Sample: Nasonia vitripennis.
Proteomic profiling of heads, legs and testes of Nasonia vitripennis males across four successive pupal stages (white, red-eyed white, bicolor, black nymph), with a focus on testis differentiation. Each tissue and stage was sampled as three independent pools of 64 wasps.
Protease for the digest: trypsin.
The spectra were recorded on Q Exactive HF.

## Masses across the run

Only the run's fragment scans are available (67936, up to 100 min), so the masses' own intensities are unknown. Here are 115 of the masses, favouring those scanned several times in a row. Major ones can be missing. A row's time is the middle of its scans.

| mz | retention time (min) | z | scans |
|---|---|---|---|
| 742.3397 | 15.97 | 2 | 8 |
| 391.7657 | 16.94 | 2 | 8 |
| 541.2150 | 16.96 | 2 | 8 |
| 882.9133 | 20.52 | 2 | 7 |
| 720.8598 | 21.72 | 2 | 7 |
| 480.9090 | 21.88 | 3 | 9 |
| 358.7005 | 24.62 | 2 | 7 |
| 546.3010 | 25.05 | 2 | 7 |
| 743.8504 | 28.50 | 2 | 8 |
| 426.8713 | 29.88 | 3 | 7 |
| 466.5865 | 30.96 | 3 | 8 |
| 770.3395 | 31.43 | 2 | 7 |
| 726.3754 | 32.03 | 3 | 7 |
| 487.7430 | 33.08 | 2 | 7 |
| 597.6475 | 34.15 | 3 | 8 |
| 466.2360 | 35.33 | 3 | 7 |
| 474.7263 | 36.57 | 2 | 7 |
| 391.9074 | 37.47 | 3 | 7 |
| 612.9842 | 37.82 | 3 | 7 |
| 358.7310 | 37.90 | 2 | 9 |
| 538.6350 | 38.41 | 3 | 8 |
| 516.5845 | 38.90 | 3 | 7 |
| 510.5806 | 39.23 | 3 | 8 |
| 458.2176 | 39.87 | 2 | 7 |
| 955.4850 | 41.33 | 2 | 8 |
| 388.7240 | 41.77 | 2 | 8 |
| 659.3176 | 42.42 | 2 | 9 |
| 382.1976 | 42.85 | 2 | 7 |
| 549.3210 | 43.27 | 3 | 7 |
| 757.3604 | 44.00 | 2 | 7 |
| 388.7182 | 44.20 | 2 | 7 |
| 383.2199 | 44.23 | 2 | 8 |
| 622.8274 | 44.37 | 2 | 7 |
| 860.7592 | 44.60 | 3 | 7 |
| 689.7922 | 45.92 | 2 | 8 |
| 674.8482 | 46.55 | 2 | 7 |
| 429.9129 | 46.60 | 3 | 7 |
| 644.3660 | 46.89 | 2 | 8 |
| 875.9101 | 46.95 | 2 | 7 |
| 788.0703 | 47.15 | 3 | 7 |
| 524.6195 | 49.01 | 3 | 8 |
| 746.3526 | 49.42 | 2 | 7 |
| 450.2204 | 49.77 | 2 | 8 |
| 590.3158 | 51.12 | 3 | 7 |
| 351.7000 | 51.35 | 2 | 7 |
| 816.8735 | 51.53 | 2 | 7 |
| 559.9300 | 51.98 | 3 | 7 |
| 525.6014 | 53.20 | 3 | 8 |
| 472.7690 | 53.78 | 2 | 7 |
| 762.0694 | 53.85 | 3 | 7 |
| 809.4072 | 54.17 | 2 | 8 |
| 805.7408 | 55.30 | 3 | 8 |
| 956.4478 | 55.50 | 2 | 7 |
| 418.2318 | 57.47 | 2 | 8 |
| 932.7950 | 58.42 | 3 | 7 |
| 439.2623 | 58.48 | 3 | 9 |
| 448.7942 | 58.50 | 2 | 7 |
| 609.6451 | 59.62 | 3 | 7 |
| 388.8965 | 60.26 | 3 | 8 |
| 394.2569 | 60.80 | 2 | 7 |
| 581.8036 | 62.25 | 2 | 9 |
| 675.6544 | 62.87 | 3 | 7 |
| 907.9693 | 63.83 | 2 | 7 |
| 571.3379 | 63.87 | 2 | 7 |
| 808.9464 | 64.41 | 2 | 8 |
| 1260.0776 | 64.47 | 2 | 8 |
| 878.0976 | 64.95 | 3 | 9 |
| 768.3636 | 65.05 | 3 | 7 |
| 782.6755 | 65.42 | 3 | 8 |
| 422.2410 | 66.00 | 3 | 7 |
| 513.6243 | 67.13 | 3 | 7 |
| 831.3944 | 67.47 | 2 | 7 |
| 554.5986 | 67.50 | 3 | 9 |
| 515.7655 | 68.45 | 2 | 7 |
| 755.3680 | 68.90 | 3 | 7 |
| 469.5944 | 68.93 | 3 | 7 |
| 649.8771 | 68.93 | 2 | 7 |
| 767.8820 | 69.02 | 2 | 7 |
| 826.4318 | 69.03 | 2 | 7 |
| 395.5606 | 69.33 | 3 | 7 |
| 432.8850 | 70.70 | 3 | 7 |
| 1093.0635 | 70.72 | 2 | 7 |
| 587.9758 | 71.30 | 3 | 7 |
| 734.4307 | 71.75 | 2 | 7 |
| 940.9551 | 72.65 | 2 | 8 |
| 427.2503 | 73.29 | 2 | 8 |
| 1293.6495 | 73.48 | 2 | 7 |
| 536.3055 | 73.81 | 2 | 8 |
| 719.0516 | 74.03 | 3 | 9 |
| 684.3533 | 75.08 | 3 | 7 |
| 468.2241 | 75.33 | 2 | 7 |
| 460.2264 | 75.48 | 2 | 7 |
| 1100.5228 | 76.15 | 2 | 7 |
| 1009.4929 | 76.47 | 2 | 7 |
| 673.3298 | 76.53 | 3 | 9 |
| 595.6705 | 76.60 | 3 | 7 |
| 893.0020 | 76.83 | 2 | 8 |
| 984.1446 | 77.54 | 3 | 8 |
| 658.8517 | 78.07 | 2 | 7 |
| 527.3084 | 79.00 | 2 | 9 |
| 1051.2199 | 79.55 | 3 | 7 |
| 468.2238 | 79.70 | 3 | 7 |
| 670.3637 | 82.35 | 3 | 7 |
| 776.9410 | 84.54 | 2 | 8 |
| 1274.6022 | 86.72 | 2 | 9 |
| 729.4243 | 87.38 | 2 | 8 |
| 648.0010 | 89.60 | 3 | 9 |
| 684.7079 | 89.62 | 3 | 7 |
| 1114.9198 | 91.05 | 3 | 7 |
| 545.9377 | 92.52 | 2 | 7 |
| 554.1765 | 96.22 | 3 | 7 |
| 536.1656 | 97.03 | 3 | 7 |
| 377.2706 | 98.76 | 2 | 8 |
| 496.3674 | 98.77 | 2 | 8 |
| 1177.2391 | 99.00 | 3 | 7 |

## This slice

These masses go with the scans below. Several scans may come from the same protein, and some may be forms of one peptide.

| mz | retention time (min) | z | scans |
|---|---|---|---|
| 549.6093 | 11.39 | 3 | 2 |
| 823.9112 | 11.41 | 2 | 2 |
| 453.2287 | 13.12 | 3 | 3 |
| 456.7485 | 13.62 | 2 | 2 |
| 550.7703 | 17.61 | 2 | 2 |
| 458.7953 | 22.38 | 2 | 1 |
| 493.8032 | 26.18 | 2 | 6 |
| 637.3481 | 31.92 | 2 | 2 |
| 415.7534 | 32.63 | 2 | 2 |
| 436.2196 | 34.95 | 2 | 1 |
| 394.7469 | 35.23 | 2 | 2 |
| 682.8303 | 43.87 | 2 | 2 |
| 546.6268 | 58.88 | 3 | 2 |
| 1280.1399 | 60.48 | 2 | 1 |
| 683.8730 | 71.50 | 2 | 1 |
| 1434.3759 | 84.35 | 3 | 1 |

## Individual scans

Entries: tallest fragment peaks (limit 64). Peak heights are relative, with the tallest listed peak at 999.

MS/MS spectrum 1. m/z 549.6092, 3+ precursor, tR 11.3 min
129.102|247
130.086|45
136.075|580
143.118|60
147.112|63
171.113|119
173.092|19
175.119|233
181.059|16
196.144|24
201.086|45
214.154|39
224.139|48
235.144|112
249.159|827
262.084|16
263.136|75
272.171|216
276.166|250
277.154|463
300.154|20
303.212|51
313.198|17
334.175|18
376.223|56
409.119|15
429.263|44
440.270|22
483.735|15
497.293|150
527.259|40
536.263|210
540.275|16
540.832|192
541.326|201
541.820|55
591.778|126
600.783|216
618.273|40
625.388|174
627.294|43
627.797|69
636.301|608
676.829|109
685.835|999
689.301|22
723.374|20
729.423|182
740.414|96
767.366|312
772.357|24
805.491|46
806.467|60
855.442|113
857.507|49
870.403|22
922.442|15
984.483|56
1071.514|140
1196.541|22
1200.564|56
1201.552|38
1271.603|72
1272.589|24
Fragment ions:
y12²⁺: 685.835
a2: 249.159
y11²⁺: 636.301
Y immonium: 136.075
b2: 277.154
y13²⁺: 767.366
y1: 175.119
y10²⁺: 600.783
y9²⁺: 536.263
y5: 625.388
y4: 497.293
y9: 1071.514
y10-H2O²⁺: 591.778
int(VA): 171.113
y7: 855.442
y12-H2O²⁺: 676.829
y6: 740.414
y11: 1271.603
int(VA-CO): 143.118
b3: 376.223
y8: 984.483
y10: 1200.564
y2: 303.212
int(AE): 201.086
y11-H2O²⁺: 627.294
y9-H2O²⁺: 527.259
y3: 440.270
int(VAE): 300.154
int(AE-CO): 173.092
int(YVA): 334.175
y5²⁺: 313.198
Suggested sequence: IYVAESEDDKGHKR
Certainty: secure, 99%

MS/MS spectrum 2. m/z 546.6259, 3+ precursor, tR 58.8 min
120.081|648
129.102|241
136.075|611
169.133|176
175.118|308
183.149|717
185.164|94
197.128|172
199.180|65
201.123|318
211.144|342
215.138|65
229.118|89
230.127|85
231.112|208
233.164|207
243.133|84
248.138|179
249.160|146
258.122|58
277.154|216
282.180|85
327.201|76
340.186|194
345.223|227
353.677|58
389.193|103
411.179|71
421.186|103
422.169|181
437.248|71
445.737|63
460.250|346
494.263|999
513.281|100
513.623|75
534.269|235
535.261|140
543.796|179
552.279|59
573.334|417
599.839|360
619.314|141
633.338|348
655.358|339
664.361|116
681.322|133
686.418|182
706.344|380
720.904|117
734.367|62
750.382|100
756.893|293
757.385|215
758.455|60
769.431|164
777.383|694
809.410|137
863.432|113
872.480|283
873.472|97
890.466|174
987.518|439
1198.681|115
Fragment ions:
y9²⁺: 494.263
int(PL-CO): 183.149
y7: 777.383
F immonium: 120.081
Y immonium: 136.075
y9: 987.518
y6: 706.344
b5-H2O: 633.338
int(PL): 211.144
y1: 175.118
b4-H2O: 534.269
int(YL): 277.154
b3-NH3: 422.169
a2: 248.138
y10²⁺: 543.796
y8: 890.466
int(YL-CO): 249.160
y5: 619.314
y7²⁺: 389.193
b3-H2O: 421.186
int(PLA): 282.180
y8²⁺: 445.737
b4: 552.279
y6²⁺: 353.677
b2-H2O: 258.122
Suggested sequence: QFYLVPLASSNKDR
Certainty: secure, 99%
Apparently also in the isolation window: VPIEPTKDALLDVAR (3+), giving b2 197.128, y3 345.223, y4 460.250, y5 573.334, y6 686.418, y8 872.480, y11 1198.681

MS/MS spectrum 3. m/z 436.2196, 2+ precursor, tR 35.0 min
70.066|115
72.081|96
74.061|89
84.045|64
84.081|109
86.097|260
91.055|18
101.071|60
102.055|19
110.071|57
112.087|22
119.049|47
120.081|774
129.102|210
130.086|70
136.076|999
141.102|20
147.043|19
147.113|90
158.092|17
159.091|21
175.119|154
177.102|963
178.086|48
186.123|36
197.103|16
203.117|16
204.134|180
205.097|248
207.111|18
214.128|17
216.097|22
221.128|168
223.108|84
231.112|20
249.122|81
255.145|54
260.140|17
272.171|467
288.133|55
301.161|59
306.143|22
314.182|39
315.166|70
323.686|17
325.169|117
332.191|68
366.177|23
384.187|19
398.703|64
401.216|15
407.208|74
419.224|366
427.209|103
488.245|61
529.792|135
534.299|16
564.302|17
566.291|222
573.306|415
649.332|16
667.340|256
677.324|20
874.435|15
Fragment ions:
a2: 177.102
F immonium: 120.081
y4: 419.224
y6: 667.340
b2: 205.097
y5: 566.291
y1-H2O: 129.102
y2: 204.134
int(FT-CO): 221.128
y6-H2O²⁺: 325.169
K-NH3 immonium: 84.081
parent-H2O²⁺: 427.209
y1: 147.113
T immonium: 74.061
int(FT): 249.122
y3-NH3: 315.166
y1-NH3: 130.086
y3: 332.191
Q-NH3 immonium: 84.045
y7-H2O²⁺: 398.703
Q immonium: 101.071
b3-H2O: 288.133
y3-H2O: 314.182
y2-H2O: 186.123
b3: 306.143
int(SQ): 216.097
int(FT-H2O): 231.112
y6-H2O: 649.332
y4-H2O: 401.216
Suggested sequence: GFTFSQGK
Certainty: secure, 99%

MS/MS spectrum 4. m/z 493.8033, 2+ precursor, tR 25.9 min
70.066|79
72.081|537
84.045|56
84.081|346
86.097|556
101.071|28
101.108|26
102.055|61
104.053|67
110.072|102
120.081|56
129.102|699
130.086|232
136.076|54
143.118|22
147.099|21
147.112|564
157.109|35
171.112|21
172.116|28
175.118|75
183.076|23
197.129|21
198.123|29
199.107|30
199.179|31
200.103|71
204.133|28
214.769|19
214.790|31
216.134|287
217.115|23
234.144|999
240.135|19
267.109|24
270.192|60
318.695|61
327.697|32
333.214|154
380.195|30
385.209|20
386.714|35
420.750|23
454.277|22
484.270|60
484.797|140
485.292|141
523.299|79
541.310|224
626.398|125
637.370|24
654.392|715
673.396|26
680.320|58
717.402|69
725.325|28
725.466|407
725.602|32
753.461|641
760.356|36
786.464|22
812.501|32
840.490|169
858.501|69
Fragment ions:
y2: 234.144
b6: 654.392
y1-H2O: 129.102
b7: 753.461
y1: 147.112
L/I immonium: 86.097
V immonium: 72.081
a7: 725.466
K-NH3 immonium: 84.081
y2-H2O: 216.134
y1-NH3: 130.086
b5: 541.310
b8: 840.490
y3: 333.214
parent-NH3²⁺: 485.292
parent-H2O²⁺: 484.797
a6: 626.398
P immonium: 70.066
b5-H2O: 523.299
b6-H2O²⁺: 318.695
b2: 270.192
b6²⁺: 327.697
a8: 812.501
K immonium: 101.108
b6-NH3: 637.370
b8²⁺: 420.750
y2-NH3: 217.115
b4: 454.277
int(LPSS): 385.209
Suggested sequence: RLPSSLVSK
Certainty: secure, 99%

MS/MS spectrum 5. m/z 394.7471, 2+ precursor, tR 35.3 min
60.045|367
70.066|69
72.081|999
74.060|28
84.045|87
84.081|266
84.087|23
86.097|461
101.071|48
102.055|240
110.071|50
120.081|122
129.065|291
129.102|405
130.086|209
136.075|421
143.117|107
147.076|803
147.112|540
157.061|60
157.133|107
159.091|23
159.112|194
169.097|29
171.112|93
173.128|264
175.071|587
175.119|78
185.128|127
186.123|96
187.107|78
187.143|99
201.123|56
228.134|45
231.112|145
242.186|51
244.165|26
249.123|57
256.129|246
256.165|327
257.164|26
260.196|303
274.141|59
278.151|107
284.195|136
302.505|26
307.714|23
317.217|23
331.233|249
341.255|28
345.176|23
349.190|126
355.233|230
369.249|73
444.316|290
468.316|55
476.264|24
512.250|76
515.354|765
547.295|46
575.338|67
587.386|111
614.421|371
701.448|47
Fragment ions:
V immonium: 72.081
a2: 147.076
y5: 515.354
b2: 175.071
y1: 147.112
L/I immonium: 86.097
y1-H2O: 129.102
y6: 614.421
a1: 60.045
int(ALA): 256.165
y2: 260.196
y4: 444.316
K-NH3 immonium: 84.081
y3: 331.233
b3-H2O: 256.129
int(VALA): 355.233
y1-NH3: 130.086
int(SV-CO): 159.112
int(VAL): 284.195
int(AL): 185.128
int(VA-CO): 143.117
int(AL-CO): 157.133
int(VA): 171.112
int(SV): 187.107
int(ALAI): 369.249
b2-H2O: 157.061
b3: 274.141
y2-H2O: 242.186
y7: 701.448
int(SV-H2O): 169.097
y6²⁺: 307.714
b4: 345.176
Suggested sequence: SSVALAIK
Certainty: secure, 99%

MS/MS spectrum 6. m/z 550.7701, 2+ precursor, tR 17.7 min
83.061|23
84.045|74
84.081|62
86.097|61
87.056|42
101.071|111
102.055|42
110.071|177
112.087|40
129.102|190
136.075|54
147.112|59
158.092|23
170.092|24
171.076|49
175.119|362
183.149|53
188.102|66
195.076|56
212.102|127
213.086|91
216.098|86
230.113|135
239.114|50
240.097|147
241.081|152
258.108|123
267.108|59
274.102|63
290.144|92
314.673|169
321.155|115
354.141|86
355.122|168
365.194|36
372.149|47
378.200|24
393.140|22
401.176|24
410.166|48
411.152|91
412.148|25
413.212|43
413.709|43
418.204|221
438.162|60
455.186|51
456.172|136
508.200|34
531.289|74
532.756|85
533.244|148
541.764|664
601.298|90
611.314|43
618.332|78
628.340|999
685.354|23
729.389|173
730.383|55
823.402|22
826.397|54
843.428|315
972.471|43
Fragment ions:
y5: 628.340
parent-H2O²⁺: 541.764
y1: 175.119
y7: 843.428
y3: 418.204
y6: 729.389
y5²⁺: 314.673
b3-NH3: 355.122
b2-NH3: 241.081
b2-H2O: 240.097
b4-NH3: 456.172
a2: 230.113
b2: 258.108
a1: 101.071
y2: 290.144
int(NT): 216.098
b3-H2O: 354.141
E-H2O immonium: 84.045
y4: 531.289
int(NT-CO): 188.102
L/I immonium: 86.097
y7-NH3: 826.397
b4-H2O: 455.186
b3: 372.149
y5-NH3: 611.314
y7-H2O²⁺: 413.212
y7-NH3²⁺: 413.709
y8: 972.471
E immonium: 102.055
N immonium: 87.056
R-NH3 immonium: 112.087
y6²⁺: 365.194
y3-NH3: 401.176
y1-NH3: 158.092
Suggested sequence: QENTPIQDR
Certainty: secure, 99%

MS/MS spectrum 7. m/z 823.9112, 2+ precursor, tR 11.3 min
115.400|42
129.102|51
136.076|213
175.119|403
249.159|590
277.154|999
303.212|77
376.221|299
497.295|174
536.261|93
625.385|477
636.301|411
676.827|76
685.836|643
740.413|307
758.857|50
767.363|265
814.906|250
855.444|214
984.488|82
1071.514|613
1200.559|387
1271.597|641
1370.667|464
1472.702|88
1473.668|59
The same neutral mass as scan 1, in a different charge state and at about the same time. Shared peaks include that scan's y8, y9, y9²⁺, y10, y11, y11²⁺, y12²⁺ and y13²⁺.
Fragment ions:
b2: 277.154
y12²⁺: 685.836
y11: 1271.597
y9: 1071.514
a2: 249.159
y5: 625.385
y12: 1370.667
y11²⁺: 636.301
y1: 175.119
y10: 1200.559
y6: 740.413
b3: 376.221
y13²⁺: 767.363
parent-H2O²⁺: 814.906
y7: 855.444
Y immonium: 136.076
y4: 497.295
y9²⁺: 536.261
b13: 1472.702
y8: 984.488
y2: 303.212
y12-H2O²⁺: 676.827
y13-NH3²⁺: 758.857
Suggested sequence: IYVAESEDDKGHKR
Certainty: secure, 99%

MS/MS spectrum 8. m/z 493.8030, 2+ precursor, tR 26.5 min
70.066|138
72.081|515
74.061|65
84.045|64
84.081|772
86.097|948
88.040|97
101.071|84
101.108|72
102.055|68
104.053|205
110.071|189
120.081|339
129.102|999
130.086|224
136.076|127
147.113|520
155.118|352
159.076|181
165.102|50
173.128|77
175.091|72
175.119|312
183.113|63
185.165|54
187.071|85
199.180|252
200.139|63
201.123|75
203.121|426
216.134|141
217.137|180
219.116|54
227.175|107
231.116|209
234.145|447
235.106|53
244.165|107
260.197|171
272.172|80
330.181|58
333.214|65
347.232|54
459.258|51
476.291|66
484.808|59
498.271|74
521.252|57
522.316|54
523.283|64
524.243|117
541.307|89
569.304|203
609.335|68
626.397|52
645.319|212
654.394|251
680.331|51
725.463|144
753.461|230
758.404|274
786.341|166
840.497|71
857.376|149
The same precursor as scan 4. Recurring here: that scan's b5, b6, b7, b8, y1, y2 and y3.
Fragment ions:
y1-H2O: 129.102
L/I immonium: 86.097
K-NH3 immonium: 84.081
y1: 147.113
V immonium: 72.081
y2: 234.145
b6: 654.394
b7: 753.461
y1-NH3: 130.086
a7: 725.463
y2-H2O: 216.134
P immonium: 70.066
b5: 541.307
K immonium: 101.108
b8: 840.497
y3: 333.214
a6: 626.397
Suggested sequence: RLPSSLVSK
Certainty: secure, 99%

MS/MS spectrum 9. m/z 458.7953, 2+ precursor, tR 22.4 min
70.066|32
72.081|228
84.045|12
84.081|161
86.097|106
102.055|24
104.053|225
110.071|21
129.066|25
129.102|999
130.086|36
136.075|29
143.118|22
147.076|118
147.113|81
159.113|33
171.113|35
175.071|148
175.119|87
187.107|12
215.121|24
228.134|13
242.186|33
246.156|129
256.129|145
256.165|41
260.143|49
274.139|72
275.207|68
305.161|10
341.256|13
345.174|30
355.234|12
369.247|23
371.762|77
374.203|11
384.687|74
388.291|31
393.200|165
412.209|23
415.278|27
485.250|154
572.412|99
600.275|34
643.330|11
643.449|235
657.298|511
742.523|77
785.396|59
Compared with scan 5, the neutral mass is about 128.10 Da heavier. Shared peaks include that scan's b2, b3, b4 and y1. Shifted by that mass, divided by the ion's charge: that scan's y2 to 388.291 (y3 here), y4 to 572.412 (y5 here), y5 to 643.449 (y6 here), y6 to 742.523 (y7 here), y6²⁺ to 371.762 (y7²⁺ here).
Fragment ions:
y1-H2O: 129.102
y6: 643.449
V immonium: 72.081
K-NH3 immonium: 84.081
b2: 175.071
b3-H2O: 256.129
a2: 147.076
L/I immonium: 86.097
y5: 572.412
y1: 147.113
y7²⁺: 371.762
y7: 742.523
b3: 274.139
y2: 275.207
int(ALA): 256.165
y1-NH3: 130.086
y3: 388.291
b4: 345.174
y8²⁺: 415.278
int(ALAI): 369.247
int(VALA): 355.234
Suggested sequence: SSVALAIKK
Certainty: secure, 99%
Apparently also in the isolation window: MKGDYFR (2+), giving y1 175.119, b2 260.143, y3 485.250, y4 600.275, y5 657.298, y6 785.396

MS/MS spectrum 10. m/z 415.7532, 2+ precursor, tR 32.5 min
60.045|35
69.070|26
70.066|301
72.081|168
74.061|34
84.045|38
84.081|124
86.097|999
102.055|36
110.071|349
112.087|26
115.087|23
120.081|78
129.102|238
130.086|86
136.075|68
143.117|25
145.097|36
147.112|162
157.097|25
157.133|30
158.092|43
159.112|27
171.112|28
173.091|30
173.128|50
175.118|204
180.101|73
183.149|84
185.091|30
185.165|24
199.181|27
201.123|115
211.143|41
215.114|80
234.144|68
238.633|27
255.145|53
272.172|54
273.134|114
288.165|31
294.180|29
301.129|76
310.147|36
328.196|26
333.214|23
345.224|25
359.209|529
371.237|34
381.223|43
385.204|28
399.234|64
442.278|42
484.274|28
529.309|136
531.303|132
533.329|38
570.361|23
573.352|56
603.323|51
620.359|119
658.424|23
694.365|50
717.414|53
Compared with scan 8, the neutral mass is about 156.10 Da lighter. The peaks in common include that scan's y1, y2 and y3. Moved by the same mass: that scan's b5 to 385.204 (b4 here).
Fragment ions:
L/I immonium: 86.097
y7²⁺: 359.209
P immonium: 70.066
y1-H2O: 129.102
V immonium: 72.081
y1: 147.112
K-NH3 immonium: 84.081
y6: 620.359
int(SL): 201.123
y1-NH3: 130.086
a2: 183.149
y2: 234.144
y7: 717.414
int(SL-CO): 173.128
b2: 211.143
y5: 533.329
S immonium: 60.045
int(PS): 185.091
int(PSSLV): 484.274
b4: 385.204
int(PS-CO): 157.097
y3: 333.214
Suggested sequence: LPSSLVSK
Certainty: secure, 99%

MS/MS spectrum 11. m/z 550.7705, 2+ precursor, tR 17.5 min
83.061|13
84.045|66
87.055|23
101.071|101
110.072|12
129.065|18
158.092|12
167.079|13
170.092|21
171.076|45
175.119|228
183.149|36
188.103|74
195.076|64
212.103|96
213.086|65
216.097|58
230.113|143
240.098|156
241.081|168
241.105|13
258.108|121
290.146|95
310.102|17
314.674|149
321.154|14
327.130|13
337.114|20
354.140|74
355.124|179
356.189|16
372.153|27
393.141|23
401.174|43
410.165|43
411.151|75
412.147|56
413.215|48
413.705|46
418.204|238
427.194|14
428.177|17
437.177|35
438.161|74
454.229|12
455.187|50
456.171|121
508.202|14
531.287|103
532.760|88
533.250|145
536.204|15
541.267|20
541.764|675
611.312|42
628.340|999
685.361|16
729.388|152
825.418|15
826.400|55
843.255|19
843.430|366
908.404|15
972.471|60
The same precursor as scan 6 and at about the same time. Shared peaks include scan 6's y2, y3, y4, y5, y5²⁺, y6, y7 and y8.
Fragment ions:
y5: 628.340
parent-H2O²⁺: 541.764
y7: 843.430
y3: 418.204
y1: 175.119
b3-NH3: 355.124
b2-NH3: 241.081
b2-H2O: 240.098
y6: 729.388
y5²⁺: 314.674
a2: 230.113
b4-NH3: 456.171
b2: 258.108
y4: 531.287
a1: 101.071
y2: 290.146
b3-H2O: 354.140
int(NT-CO): 188.103
E-H2O immonium: 84.045
y8: 972.471
int(NT): 216.097
y7-NH3: 826.400
b4-H2O: 455.187
y7-H2O²⁺: 413.215
y7-NH3²⁺: 413.705
y3-NH3: 401.174
y5-NH3: 611.312
b3: 372.153
N immonium: 87.055
y6-H2O²⁺: 356.189
b8-H2O: 908.404
y7-H2O: 825.418
y1-NH3: 158.092
int(PIQD): 454.229
Suggested sequence: QENTPIQDR
Certainty: secure, 99%

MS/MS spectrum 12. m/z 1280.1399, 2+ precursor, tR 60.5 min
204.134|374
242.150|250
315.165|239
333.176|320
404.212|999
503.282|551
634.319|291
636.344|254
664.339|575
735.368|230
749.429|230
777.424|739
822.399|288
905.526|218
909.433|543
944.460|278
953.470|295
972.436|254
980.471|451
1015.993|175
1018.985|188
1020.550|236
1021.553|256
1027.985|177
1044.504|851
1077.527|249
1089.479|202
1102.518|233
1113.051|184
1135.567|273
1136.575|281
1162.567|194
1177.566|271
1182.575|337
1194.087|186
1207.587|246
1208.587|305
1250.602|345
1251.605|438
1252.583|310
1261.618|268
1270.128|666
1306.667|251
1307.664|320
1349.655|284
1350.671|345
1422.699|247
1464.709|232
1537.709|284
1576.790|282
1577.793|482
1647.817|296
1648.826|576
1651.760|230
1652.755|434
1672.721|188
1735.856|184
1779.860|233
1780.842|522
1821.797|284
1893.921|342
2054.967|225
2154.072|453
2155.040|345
Fragment ions:
y4: 404.212
y20²⁺: 1044.504
b8: 777.424
parent-H2O²⁺: 1270.128
b16: 1648.826
b7: 664.339
y5: 503.282
y9: 909.433
y17: 1780.842
b15: 1577.793
b21: 2154.072
y10: 980.471
b12 13C: 1251.605
y16: 1652.755
y2: 204.134
b12: 1250.602
y18: 1893.921
y3: 333.176
y13: 1307.664
y12: 1208.587
b19-H2O²⁺: 953.470
y6: 634.319
y8: 822.399
b13: 1349.655
y15: 1537.709
b11 13C: 1136.575
b11: 1135.567
b23²⁺: 1177.566
b10 13C: 1021.553
a7: 636.344
b3: 242.150
b21²⁺: 1077.527
y14: 1422.699
y3-H2O: 315.165
b10: 1020.550
b14: 1464.709
y7: 735.368
a8: 749.429
b20: 2054.967
b9: 905.526
b20-H2O²⁺: 1018.985
y23²⁺: 1194.087
b17: 1735.856
b22²⁺: 1113.051
b20²⁺: 1027.985
y19²⁺: 1015.993
Suggested sequence: GIALDGHLKDDDVN[Deamidated]LASSTMVAEGK as its M+2 isotope
Certainty: probable, 90%

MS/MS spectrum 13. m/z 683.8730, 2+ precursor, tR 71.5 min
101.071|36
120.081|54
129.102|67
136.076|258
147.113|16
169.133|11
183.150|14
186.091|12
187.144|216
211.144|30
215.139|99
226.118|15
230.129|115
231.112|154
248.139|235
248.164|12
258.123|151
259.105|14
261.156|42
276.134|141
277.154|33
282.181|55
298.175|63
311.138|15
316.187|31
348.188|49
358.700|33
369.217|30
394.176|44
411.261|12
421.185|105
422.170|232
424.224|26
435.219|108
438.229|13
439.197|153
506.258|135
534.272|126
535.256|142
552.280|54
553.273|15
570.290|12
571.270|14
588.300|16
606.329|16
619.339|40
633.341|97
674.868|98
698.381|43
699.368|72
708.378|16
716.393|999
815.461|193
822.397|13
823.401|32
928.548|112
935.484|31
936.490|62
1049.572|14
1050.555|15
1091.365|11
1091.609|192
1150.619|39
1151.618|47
Against scan 2, the neutral mass is about 271.12 Da lighter. The peaks in common include scan 2's b4. Moved by the same mass: scan 2's y5 to 348.188 (y3 here), y6 to 435.219 (y4 here), y7 to 506.258 (y5 here), y8 to 619.339 (y6 here), y9 to 716.393 (y7 here).
Fragment ions:
y7: 716.393
Y immonium: 136.076
a2: 248.139
b3-NH3: 422.170
y8: 815.461
y10: 1091.609
b3: 439.197
b2-H2O: 258.123
b4-NH3: 535.256
b2: 276.134
y5: 506.258
b4-H2O: 534.272
y9: 928.548
y4: 435.219
b3-H2O: 421.185
parent-H2O²⁺: 674.868
b5-H2O: 633.341
y7-NH3: 699.368
y1-H2O: 129.102
int(PLA): 282.181
b4: 552.280
F immonium: 120.081
y3: 348.188
y7-H2O: 698.381
y2: 261.156
y6: 619.339
a1: 101.071
int(YL): 277.154
y7²⁺: 358.700
int(PL): 211.144
int(FYL): 424.224
y1: 147.113
int(FY): 311.138
int(PL-CO): 183.150
b2-NH3: 259.105
int(PLASSN): 570.290
Suggested sequence: QFYLVPLASSNK
Certainty: secure, 99%
Apparently also in the isolation window: TLTIIDTGIGMTK (2+), giving b2 215.139, b3 316.187, y6 606.329, y8 822.397, y9 935.484

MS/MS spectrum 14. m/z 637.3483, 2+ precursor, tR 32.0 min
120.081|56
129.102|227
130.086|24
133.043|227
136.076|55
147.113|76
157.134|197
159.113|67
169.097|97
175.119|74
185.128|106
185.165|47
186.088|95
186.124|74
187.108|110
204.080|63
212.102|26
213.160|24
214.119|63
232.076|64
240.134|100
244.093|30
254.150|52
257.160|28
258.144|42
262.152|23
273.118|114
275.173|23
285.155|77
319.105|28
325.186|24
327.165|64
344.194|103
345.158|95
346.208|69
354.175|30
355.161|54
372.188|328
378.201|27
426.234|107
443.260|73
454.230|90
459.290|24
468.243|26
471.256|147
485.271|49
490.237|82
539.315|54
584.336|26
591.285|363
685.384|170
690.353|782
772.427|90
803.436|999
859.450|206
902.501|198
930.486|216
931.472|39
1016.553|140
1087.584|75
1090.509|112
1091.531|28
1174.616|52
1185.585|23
Fragment ions:
y7: 803.436
y6: 690.353
y5: 591.285
b4: 372.188
y8: 902.501
b5: 471.256
y9: 1016.553
int(SAN): 273.118
b2: 187.108
a4: 344.194
b3-H2O: 240.134
b2-H2O: 169.097
int(AN): 186.088
b5-NH3: 454.230
y4: 490.237
int(ANV): 285.155
y10: 1087.584
y1: 175.119
int(NV-CO): 186.124
a5: 443.260
a2: 159.113
int(NV): 214.119
b4-NH3: 355.161
y11: 1174.616
int(VI-CO): 185.165
b3: 258.144
b4-H2O: 354.175
b6: 584.336
int(VI): 213.160
y2: 262.152
Suggested sequence: VSANVIVTNNSR
Certainty: secure, 99%

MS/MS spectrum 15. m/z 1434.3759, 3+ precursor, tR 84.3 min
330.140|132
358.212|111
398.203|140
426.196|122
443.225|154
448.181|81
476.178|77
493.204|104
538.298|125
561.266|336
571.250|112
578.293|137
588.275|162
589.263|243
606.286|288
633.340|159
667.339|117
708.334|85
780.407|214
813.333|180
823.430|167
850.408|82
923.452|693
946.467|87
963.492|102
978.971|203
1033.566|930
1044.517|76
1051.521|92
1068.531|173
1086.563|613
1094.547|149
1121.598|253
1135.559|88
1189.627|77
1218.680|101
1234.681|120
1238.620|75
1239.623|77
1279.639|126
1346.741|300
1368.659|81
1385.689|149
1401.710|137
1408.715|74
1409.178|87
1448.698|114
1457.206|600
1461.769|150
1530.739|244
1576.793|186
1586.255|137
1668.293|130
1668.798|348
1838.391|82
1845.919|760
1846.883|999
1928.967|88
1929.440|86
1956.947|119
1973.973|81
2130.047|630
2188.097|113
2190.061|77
Fragment ions:
y9: 1033.566
y17²⁺: 923.452
y28²⁺: 1457.206
y12: 1346.741
b6: 606.286
y29²⁺: 1530.739
b6-NH3: 589.263
int(PFLFQF): 780.407
y18-NH3²⁺: 978.971
y14: 1576.793
y7: 823.430
b6-H2O: 588.275
int(PFLFQ): 633.340
b5: 443.225
y13: 1461.769
b12: 1385.689
y20²⁺: 1094.547
a6: 578.293
y30-NH3²⁺: 1586.255
int(GSNA): 330.140
y24²⁺: 1279.639
y4: 538.298
b5-NH3: 426.196
y5: 667.339
y28-NH3²⁺: 1448.698
y20: 2188.097
y3-NH3: 358.212
b9: 963.492
y11: 1218.680
y21-NH3²⁺: 1135.559
b9-NH3: 946.467
y34-NH3²⁺: 1838.391
b8: 850.408
b12-NH3: 1368.659
b11 13C: 1239.623
b11: 1238.620
Suggested sequence: LGSNAYPFLFQFPGNSPSSVTLQPGDDDQGKPLGVEYTVR as its M+3 isotope
Certainty: probable, 90%

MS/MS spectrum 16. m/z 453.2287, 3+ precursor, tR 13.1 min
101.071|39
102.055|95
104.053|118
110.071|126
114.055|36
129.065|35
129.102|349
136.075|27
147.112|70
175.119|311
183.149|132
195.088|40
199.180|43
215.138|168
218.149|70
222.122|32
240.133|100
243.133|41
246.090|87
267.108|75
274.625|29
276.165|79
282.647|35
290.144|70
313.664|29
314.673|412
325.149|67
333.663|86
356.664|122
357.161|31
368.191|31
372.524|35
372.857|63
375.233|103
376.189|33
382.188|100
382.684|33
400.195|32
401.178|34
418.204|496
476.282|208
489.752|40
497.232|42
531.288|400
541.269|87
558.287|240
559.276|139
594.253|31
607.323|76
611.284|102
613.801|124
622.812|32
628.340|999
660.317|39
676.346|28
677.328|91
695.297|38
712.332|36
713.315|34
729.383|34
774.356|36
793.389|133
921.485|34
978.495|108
Relative to scan 11, the neutral mass is about 257.14 Da heavier. Shared peaks include scan 11's y1, y2, y3, y4, y5, y5²⁺ and y6.
Fragment ions:
y5: 628.340
y3: 418.204
y5²⁺: 314.673
y4: 531.288
y1: 175.119
b6-H2O²⁺: 356.664
b2-H2O: 240.133
a1: 102.055
y2: 290.144
b4-H2O: 497.232
Q immonium: 101.071
b6-H2O: 712.332
y3-NH3: 401.178
y6: 729.383
b6-NH3: 713.315
y3-H2O: 400.195
b3-H2O: 368.191
b6-NH3²⁺: 357.161
Suggested sequence: EKQENTPIQDR
Certainty: secure, 99%
Apparently also in the isolation window: IEHGKGEMTVTR (3+), giving b2 243.133, y2 276.165, y3 375.233, y4 476.282, y5 607.323, y7 793.389, y8 921.485

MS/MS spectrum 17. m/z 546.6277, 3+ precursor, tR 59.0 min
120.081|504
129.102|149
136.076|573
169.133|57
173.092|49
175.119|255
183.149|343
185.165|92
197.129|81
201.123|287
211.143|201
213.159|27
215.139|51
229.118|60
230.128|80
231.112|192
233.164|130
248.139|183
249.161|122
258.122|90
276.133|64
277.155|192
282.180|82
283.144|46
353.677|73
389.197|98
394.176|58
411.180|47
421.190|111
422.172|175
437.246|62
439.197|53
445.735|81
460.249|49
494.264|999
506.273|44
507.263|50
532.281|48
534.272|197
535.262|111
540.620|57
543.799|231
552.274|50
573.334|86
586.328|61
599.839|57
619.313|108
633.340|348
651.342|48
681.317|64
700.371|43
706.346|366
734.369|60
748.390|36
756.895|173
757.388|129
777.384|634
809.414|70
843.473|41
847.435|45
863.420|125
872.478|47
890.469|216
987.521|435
The same precursor as scan 2 and at about the same time. Shared peaks include scan 2's y6²⁺, y7, y7²⁺, y8, y8²⁺, y9, y9²⁺ and y10²⁺.
Fragment ions:
y9²⁺: 494.264
y7: 777.384
Y immonium: 136.076
F immonium: 120.081
y9: 987.521
y6: 706.346
b5-H2O: 633.340
int(PL-CO): 183.149
y1: 175.119
y10²⁺: 543.799
y8: 890.469
int(PL): 211.143
b4-H2O: 534.272
int(YL): 277.155
a2: 248.139
b3-NH3: 422.172
int(YL-CO): 249.161
b3-H2O: 421.190
y5: 619.313
y7²⁺: 389.197
int(LV-CO): 185.165
b2-H2O: 258.122
int(PLA): 282.180
int(VP): 197.129
y8²⁺: 445.735
y6²⁺: 353.677
b2: 276.133
parent-H2O³⁺: 540.620
int(VP-CO): 169.133
b3: 439.197
b4: 552.274
b5: 651.342
y4: 532.281
b7-H2O: 843.473
int(LV): 213.159
Suggested sequence: QFYLVPLASSNKDR
Certainty: secure, 99%

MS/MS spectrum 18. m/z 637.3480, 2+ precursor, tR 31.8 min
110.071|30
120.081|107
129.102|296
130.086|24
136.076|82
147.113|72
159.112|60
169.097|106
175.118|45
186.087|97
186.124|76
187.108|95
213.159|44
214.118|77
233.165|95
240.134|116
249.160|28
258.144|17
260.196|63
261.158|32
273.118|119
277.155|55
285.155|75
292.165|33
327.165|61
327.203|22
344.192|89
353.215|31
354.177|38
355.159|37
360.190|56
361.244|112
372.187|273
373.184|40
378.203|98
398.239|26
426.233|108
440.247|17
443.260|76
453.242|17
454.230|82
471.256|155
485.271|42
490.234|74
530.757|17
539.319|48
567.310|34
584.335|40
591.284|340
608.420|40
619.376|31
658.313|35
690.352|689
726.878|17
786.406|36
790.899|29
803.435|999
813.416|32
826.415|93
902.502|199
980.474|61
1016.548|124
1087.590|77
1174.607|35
The same precursor as scan 14 and at about the same time. Shared peaks include that scan's y4, y5, y6, y7, y8, y9, y10 and y11.
Fragment ions:
y7: 803.435
y6: 690.352
y5: 591.284
b4: 372.187
y8: 902.502
b5: 471.256
y9: 1016.548
int(SAN): 273.118
b3-H2O: 240.134
b2-H2O: 169.097
int(AN): 186.087
b2: 187.108
a4: 344.192
b5-NH3: 454.230
y10: 1087.590
int(NV): 214.118
a5: 443.260
int(NV-CO): 186.124
int(ANV): 285.155
y4: 490.234
a2: 159.112
y1: 175.118
int(VI): 213.159
b6: 584.335
b4-H2O: 354.177
b4-NH3: 355.159
y7-NH3: 786.406
y11: 1174.607
b6-NH3: 567.310
int(ANVI): 398.239
int(NVI): 327.203
b5-H2O: 453.242
b3: 258.144
Suggested sequence: VSANVIVTNNSR
Certainty: secure, 99%

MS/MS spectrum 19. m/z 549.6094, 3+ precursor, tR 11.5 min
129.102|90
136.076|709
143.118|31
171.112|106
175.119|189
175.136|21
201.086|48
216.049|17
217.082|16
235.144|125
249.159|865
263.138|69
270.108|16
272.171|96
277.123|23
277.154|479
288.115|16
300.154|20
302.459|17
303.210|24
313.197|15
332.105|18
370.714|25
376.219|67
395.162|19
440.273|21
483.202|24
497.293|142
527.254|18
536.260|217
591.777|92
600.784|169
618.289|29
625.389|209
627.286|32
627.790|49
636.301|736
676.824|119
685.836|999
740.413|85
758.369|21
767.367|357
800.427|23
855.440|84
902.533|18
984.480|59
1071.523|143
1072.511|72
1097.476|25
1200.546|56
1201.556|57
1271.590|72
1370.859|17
Same precursor as scan 1 and at about the same time. Shared peaks include that scan's y9, y9²⁺, y10, y10²⁺, y11, y11²⁺, y12²⁺ and y13²⁺.
Fragment ions:
y12²⁺: 685.836
a2: 249.159
y11²⁺: 636.301
Y immonium: 136.076
b2: 277.154
y13²⁺: 767.367
y9²⁺: 536.260
y5: 625.389
y1: 175.119
y10²⁺: 600.784
y9: 1071.523
y4: 497.293
int(YV-CO): 235.144
y12-H2O²⁺: 676.824
int(VA): 171.112
y10-H2O²⁺: 591.777
y6: 740.413
y7: 855.440
y11: 1271.590
int(YV): 263.138
b3: 376.219
y8: 984.480
y10 13C: 1201.556
y10: 1200.546
y11-NH3²⁺: 627.790
int(AE): 201.086
y11-H2O²⁺: 627.286
int(VA-CO): 143.118
y6²⁺: 370.714
y2: 303.210
y3: 440.273
y13-H2O²⁺: 758.369
int(VAE): 300.154
y9-H2O²⁺: 527.254
int(ES): 217.082
y5²⁺: 313.197
Suggested sequence: IYVAESEDDKGHKR
Certainty: secure, 99%

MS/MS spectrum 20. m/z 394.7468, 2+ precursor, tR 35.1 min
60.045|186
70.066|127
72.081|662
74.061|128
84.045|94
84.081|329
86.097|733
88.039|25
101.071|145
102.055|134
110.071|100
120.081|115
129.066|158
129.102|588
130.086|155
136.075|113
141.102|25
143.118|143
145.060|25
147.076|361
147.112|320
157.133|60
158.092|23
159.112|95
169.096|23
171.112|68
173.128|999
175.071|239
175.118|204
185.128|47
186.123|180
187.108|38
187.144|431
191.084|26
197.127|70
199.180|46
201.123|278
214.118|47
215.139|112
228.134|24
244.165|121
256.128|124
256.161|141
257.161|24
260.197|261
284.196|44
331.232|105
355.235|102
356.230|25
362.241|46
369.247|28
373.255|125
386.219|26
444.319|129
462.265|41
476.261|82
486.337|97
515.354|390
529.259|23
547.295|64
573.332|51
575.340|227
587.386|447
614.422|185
Same precursor as scan 5 and at about the same time. Recurring here: scan 5's b2, y1, y2, y3, y4, y5 and y6.
Fragment ions:
L/I immonium: 86.097
V immonium: 72.081
y1-H2O: 129.102
y5: 515.354
a2: 147.076
K-NH3 immonium: 84.081
y1: 147.112
y2: 260.197
b2: 175.071
a1: 60.045
y6: 614.422
y1-NH3: 130.086
y4: 444.319
b3-H2O: 256.128
y3: 331.232
int(VALA): 355.235
int(VAL): 284.196
int(ALAI): 369.247
Suggested sequence: SSVALAIK
Certainty: secure, 99%

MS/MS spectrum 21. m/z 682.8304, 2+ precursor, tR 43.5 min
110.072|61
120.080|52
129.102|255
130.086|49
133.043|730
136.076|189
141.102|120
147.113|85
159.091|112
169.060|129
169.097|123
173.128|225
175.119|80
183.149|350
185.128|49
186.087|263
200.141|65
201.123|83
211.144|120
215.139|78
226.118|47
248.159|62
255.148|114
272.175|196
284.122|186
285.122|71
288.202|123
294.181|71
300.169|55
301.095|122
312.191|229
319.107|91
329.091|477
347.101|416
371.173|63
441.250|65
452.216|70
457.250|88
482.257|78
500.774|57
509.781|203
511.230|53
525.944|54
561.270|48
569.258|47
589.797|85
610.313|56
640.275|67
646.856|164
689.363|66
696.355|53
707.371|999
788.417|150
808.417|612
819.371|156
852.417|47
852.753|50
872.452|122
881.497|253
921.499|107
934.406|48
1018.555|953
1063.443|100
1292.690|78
Fragment ions:
y7: 707.371
y10: 1018.555
C(cam) immonium: 133.043
y8: 808.417
b3-H2O: 329.091
b3: 347.101
int(PI-CO): 183.149
y1-H2O: 129.102
int(PIT): 312.191
y10²⁺: 509.781
b2-H2O: 169.060
int(PI): 211.144
y9: 921.499
a3: 319.107
y1: 147.113
y11²⁺: 589.797
int(IT): 215.139
y4: 482.257
int(PIT-H2O): 294.181
b6-H2O: 640.275
y7-H2O: 689.363
int(C[Carbamidomethyl]PI): 371.173
y2: 248.159
y10-H2O²⁺: 500.774
y6: 610.313
F immonium: 120.080
y1-NH3: 130.086
int(PGA): 226.118
Suggested sequence: EGC[Carbamidomethyl]PITPGASFTK
Certainty: secure, 99%

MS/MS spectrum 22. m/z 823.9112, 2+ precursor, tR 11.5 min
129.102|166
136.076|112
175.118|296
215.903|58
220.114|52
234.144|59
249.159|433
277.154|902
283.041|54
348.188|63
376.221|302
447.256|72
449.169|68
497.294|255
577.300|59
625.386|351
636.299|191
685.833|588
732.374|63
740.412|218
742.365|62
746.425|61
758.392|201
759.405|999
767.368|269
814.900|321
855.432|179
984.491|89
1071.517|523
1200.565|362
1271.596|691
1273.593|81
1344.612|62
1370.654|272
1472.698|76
Same precursor as scan 7 and at about the same time. Recurring here: scan 7's y8, y9, y10, y11, y11²⁺, y12, y12²⁺ and y13²⁺.
Fragment ions:
b2: 277.154
y11: 1271.596
y12²⁺: 685.833
y9: 1071.517
a2: 249.159
y10: 1200.565
y5: 625.386
parent-H2O²⁺: 814.900
b3: 376.221
y1: 175.118
y12: 1370.654
y13²⁺: 767.368
y4: 497.294
y6: 740.412
y11²⁺: 636.299
y7: 855.432
Y immonium: 136.076
y8: 984.491
b13: 1472.698
b4: 447.256
b12: 1344.612
Suggested sequence: IYVAESEDDKGHKR
Certainty: secure, 99%

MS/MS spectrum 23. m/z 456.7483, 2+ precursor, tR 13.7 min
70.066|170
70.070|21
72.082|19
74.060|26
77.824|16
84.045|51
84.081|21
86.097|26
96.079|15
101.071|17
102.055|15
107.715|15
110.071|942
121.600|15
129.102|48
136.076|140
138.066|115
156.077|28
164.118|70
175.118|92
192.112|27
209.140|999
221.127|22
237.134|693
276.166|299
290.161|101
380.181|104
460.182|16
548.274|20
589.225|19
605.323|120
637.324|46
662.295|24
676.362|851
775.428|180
Fragment ions:
a2: 209.140
H immonium: 110.071
y6: 676.362
b2: 237.134
y2: 276.166
y7: 775.428
y5: 605.323
b3-H2O: 290.161
y1: 175.118
E-H2O immonium: 84.045
b6: 637.324
L/I immonium: 86.097
T immonium: 74.060
V immonium: 72.082
E immonium: 102.055
Suggested sequence: HVASLETR
Certainty: secure, 99%

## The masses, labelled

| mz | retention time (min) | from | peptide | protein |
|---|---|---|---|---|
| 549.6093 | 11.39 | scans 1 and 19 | IYVAESEDDKGHKR | Phosrestin-1 (A0A7M7GE38) |
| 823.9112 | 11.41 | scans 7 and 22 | IYVAESEDDKGHKR | Phosrestin-1 (A0A7M7GE38) |
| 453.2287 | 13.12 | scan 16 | EKQENTPIQDR | Phosrestin-1 (A0A7M7GE38) |
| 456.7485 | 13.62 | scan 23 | HVASLETR | Phosrestin-1 (A0A7M7GE38) |
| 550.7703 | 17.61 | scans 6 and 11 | QENTPIQDR | Phosrestin-1 (A0A7M7GE38) |
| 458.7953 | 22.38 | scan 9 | SSVALAIKK | Phosrestin-1 (A0A7M7GE38) |
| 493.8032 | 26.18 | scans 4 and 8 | RLPSSLVSK | Phosrestin-1 (A0A7M7GE38) |
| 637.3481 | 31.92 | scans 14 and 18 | VSANVIVTNNSR | Phosrestin-1 (A0A7M7GE38) |
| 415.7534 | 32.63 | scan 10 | LPSSLVSK | Phosrestin-1 (A0A7M7GE38) |
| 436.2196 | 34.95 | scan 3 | GFTFSQGK | Phosrestin-1 (A0A7M7GE38) |
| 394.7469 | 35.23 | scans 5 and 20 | SSVALAIK | Phosrestin-1 (A0A7M7GE38) |
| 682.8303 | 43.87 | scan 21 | EGC[Carbamidomethyl]PITPGASFTK | Phosrestin-1 (A0A7M7GE38) |
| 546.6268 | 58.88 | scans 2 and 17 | QFYLVPLASSNKDR | Phosrestin-1 (A0A7M7GE38) |
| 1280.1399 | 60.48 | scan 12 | GIALDGHLKDDDVN[Deamidated]LASSTMVAEGK as its M+2 isotope | Phosrestin-1 (A0A7M7GE38) |
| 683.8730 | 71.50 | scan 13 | QFYLVPLASSNK | Phosrestin-1 (A0A7M7GE38) |
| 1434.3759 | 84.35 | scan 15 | LGSNAYPFLFQFPGNSPSSVTLQPGDDDQGKPLGVEYTVR as its M+3 isotope | Phosrestin-1 (A0A7M7GE38) |

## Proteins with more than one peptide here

- Scans 1, 2, 3, 4, 5, 6, 7, 8, 9, 10, 11, 12, 13, 14, 15, 16, 17, 18, 19, 20, 21, 22 and 23: 15 peptides of Phosrestin-1 (A0A7M7GE38). These scans cover residues 99-109, 114-176, 187-203, 221-232, 258-292 and 294-318 of its 414 residues.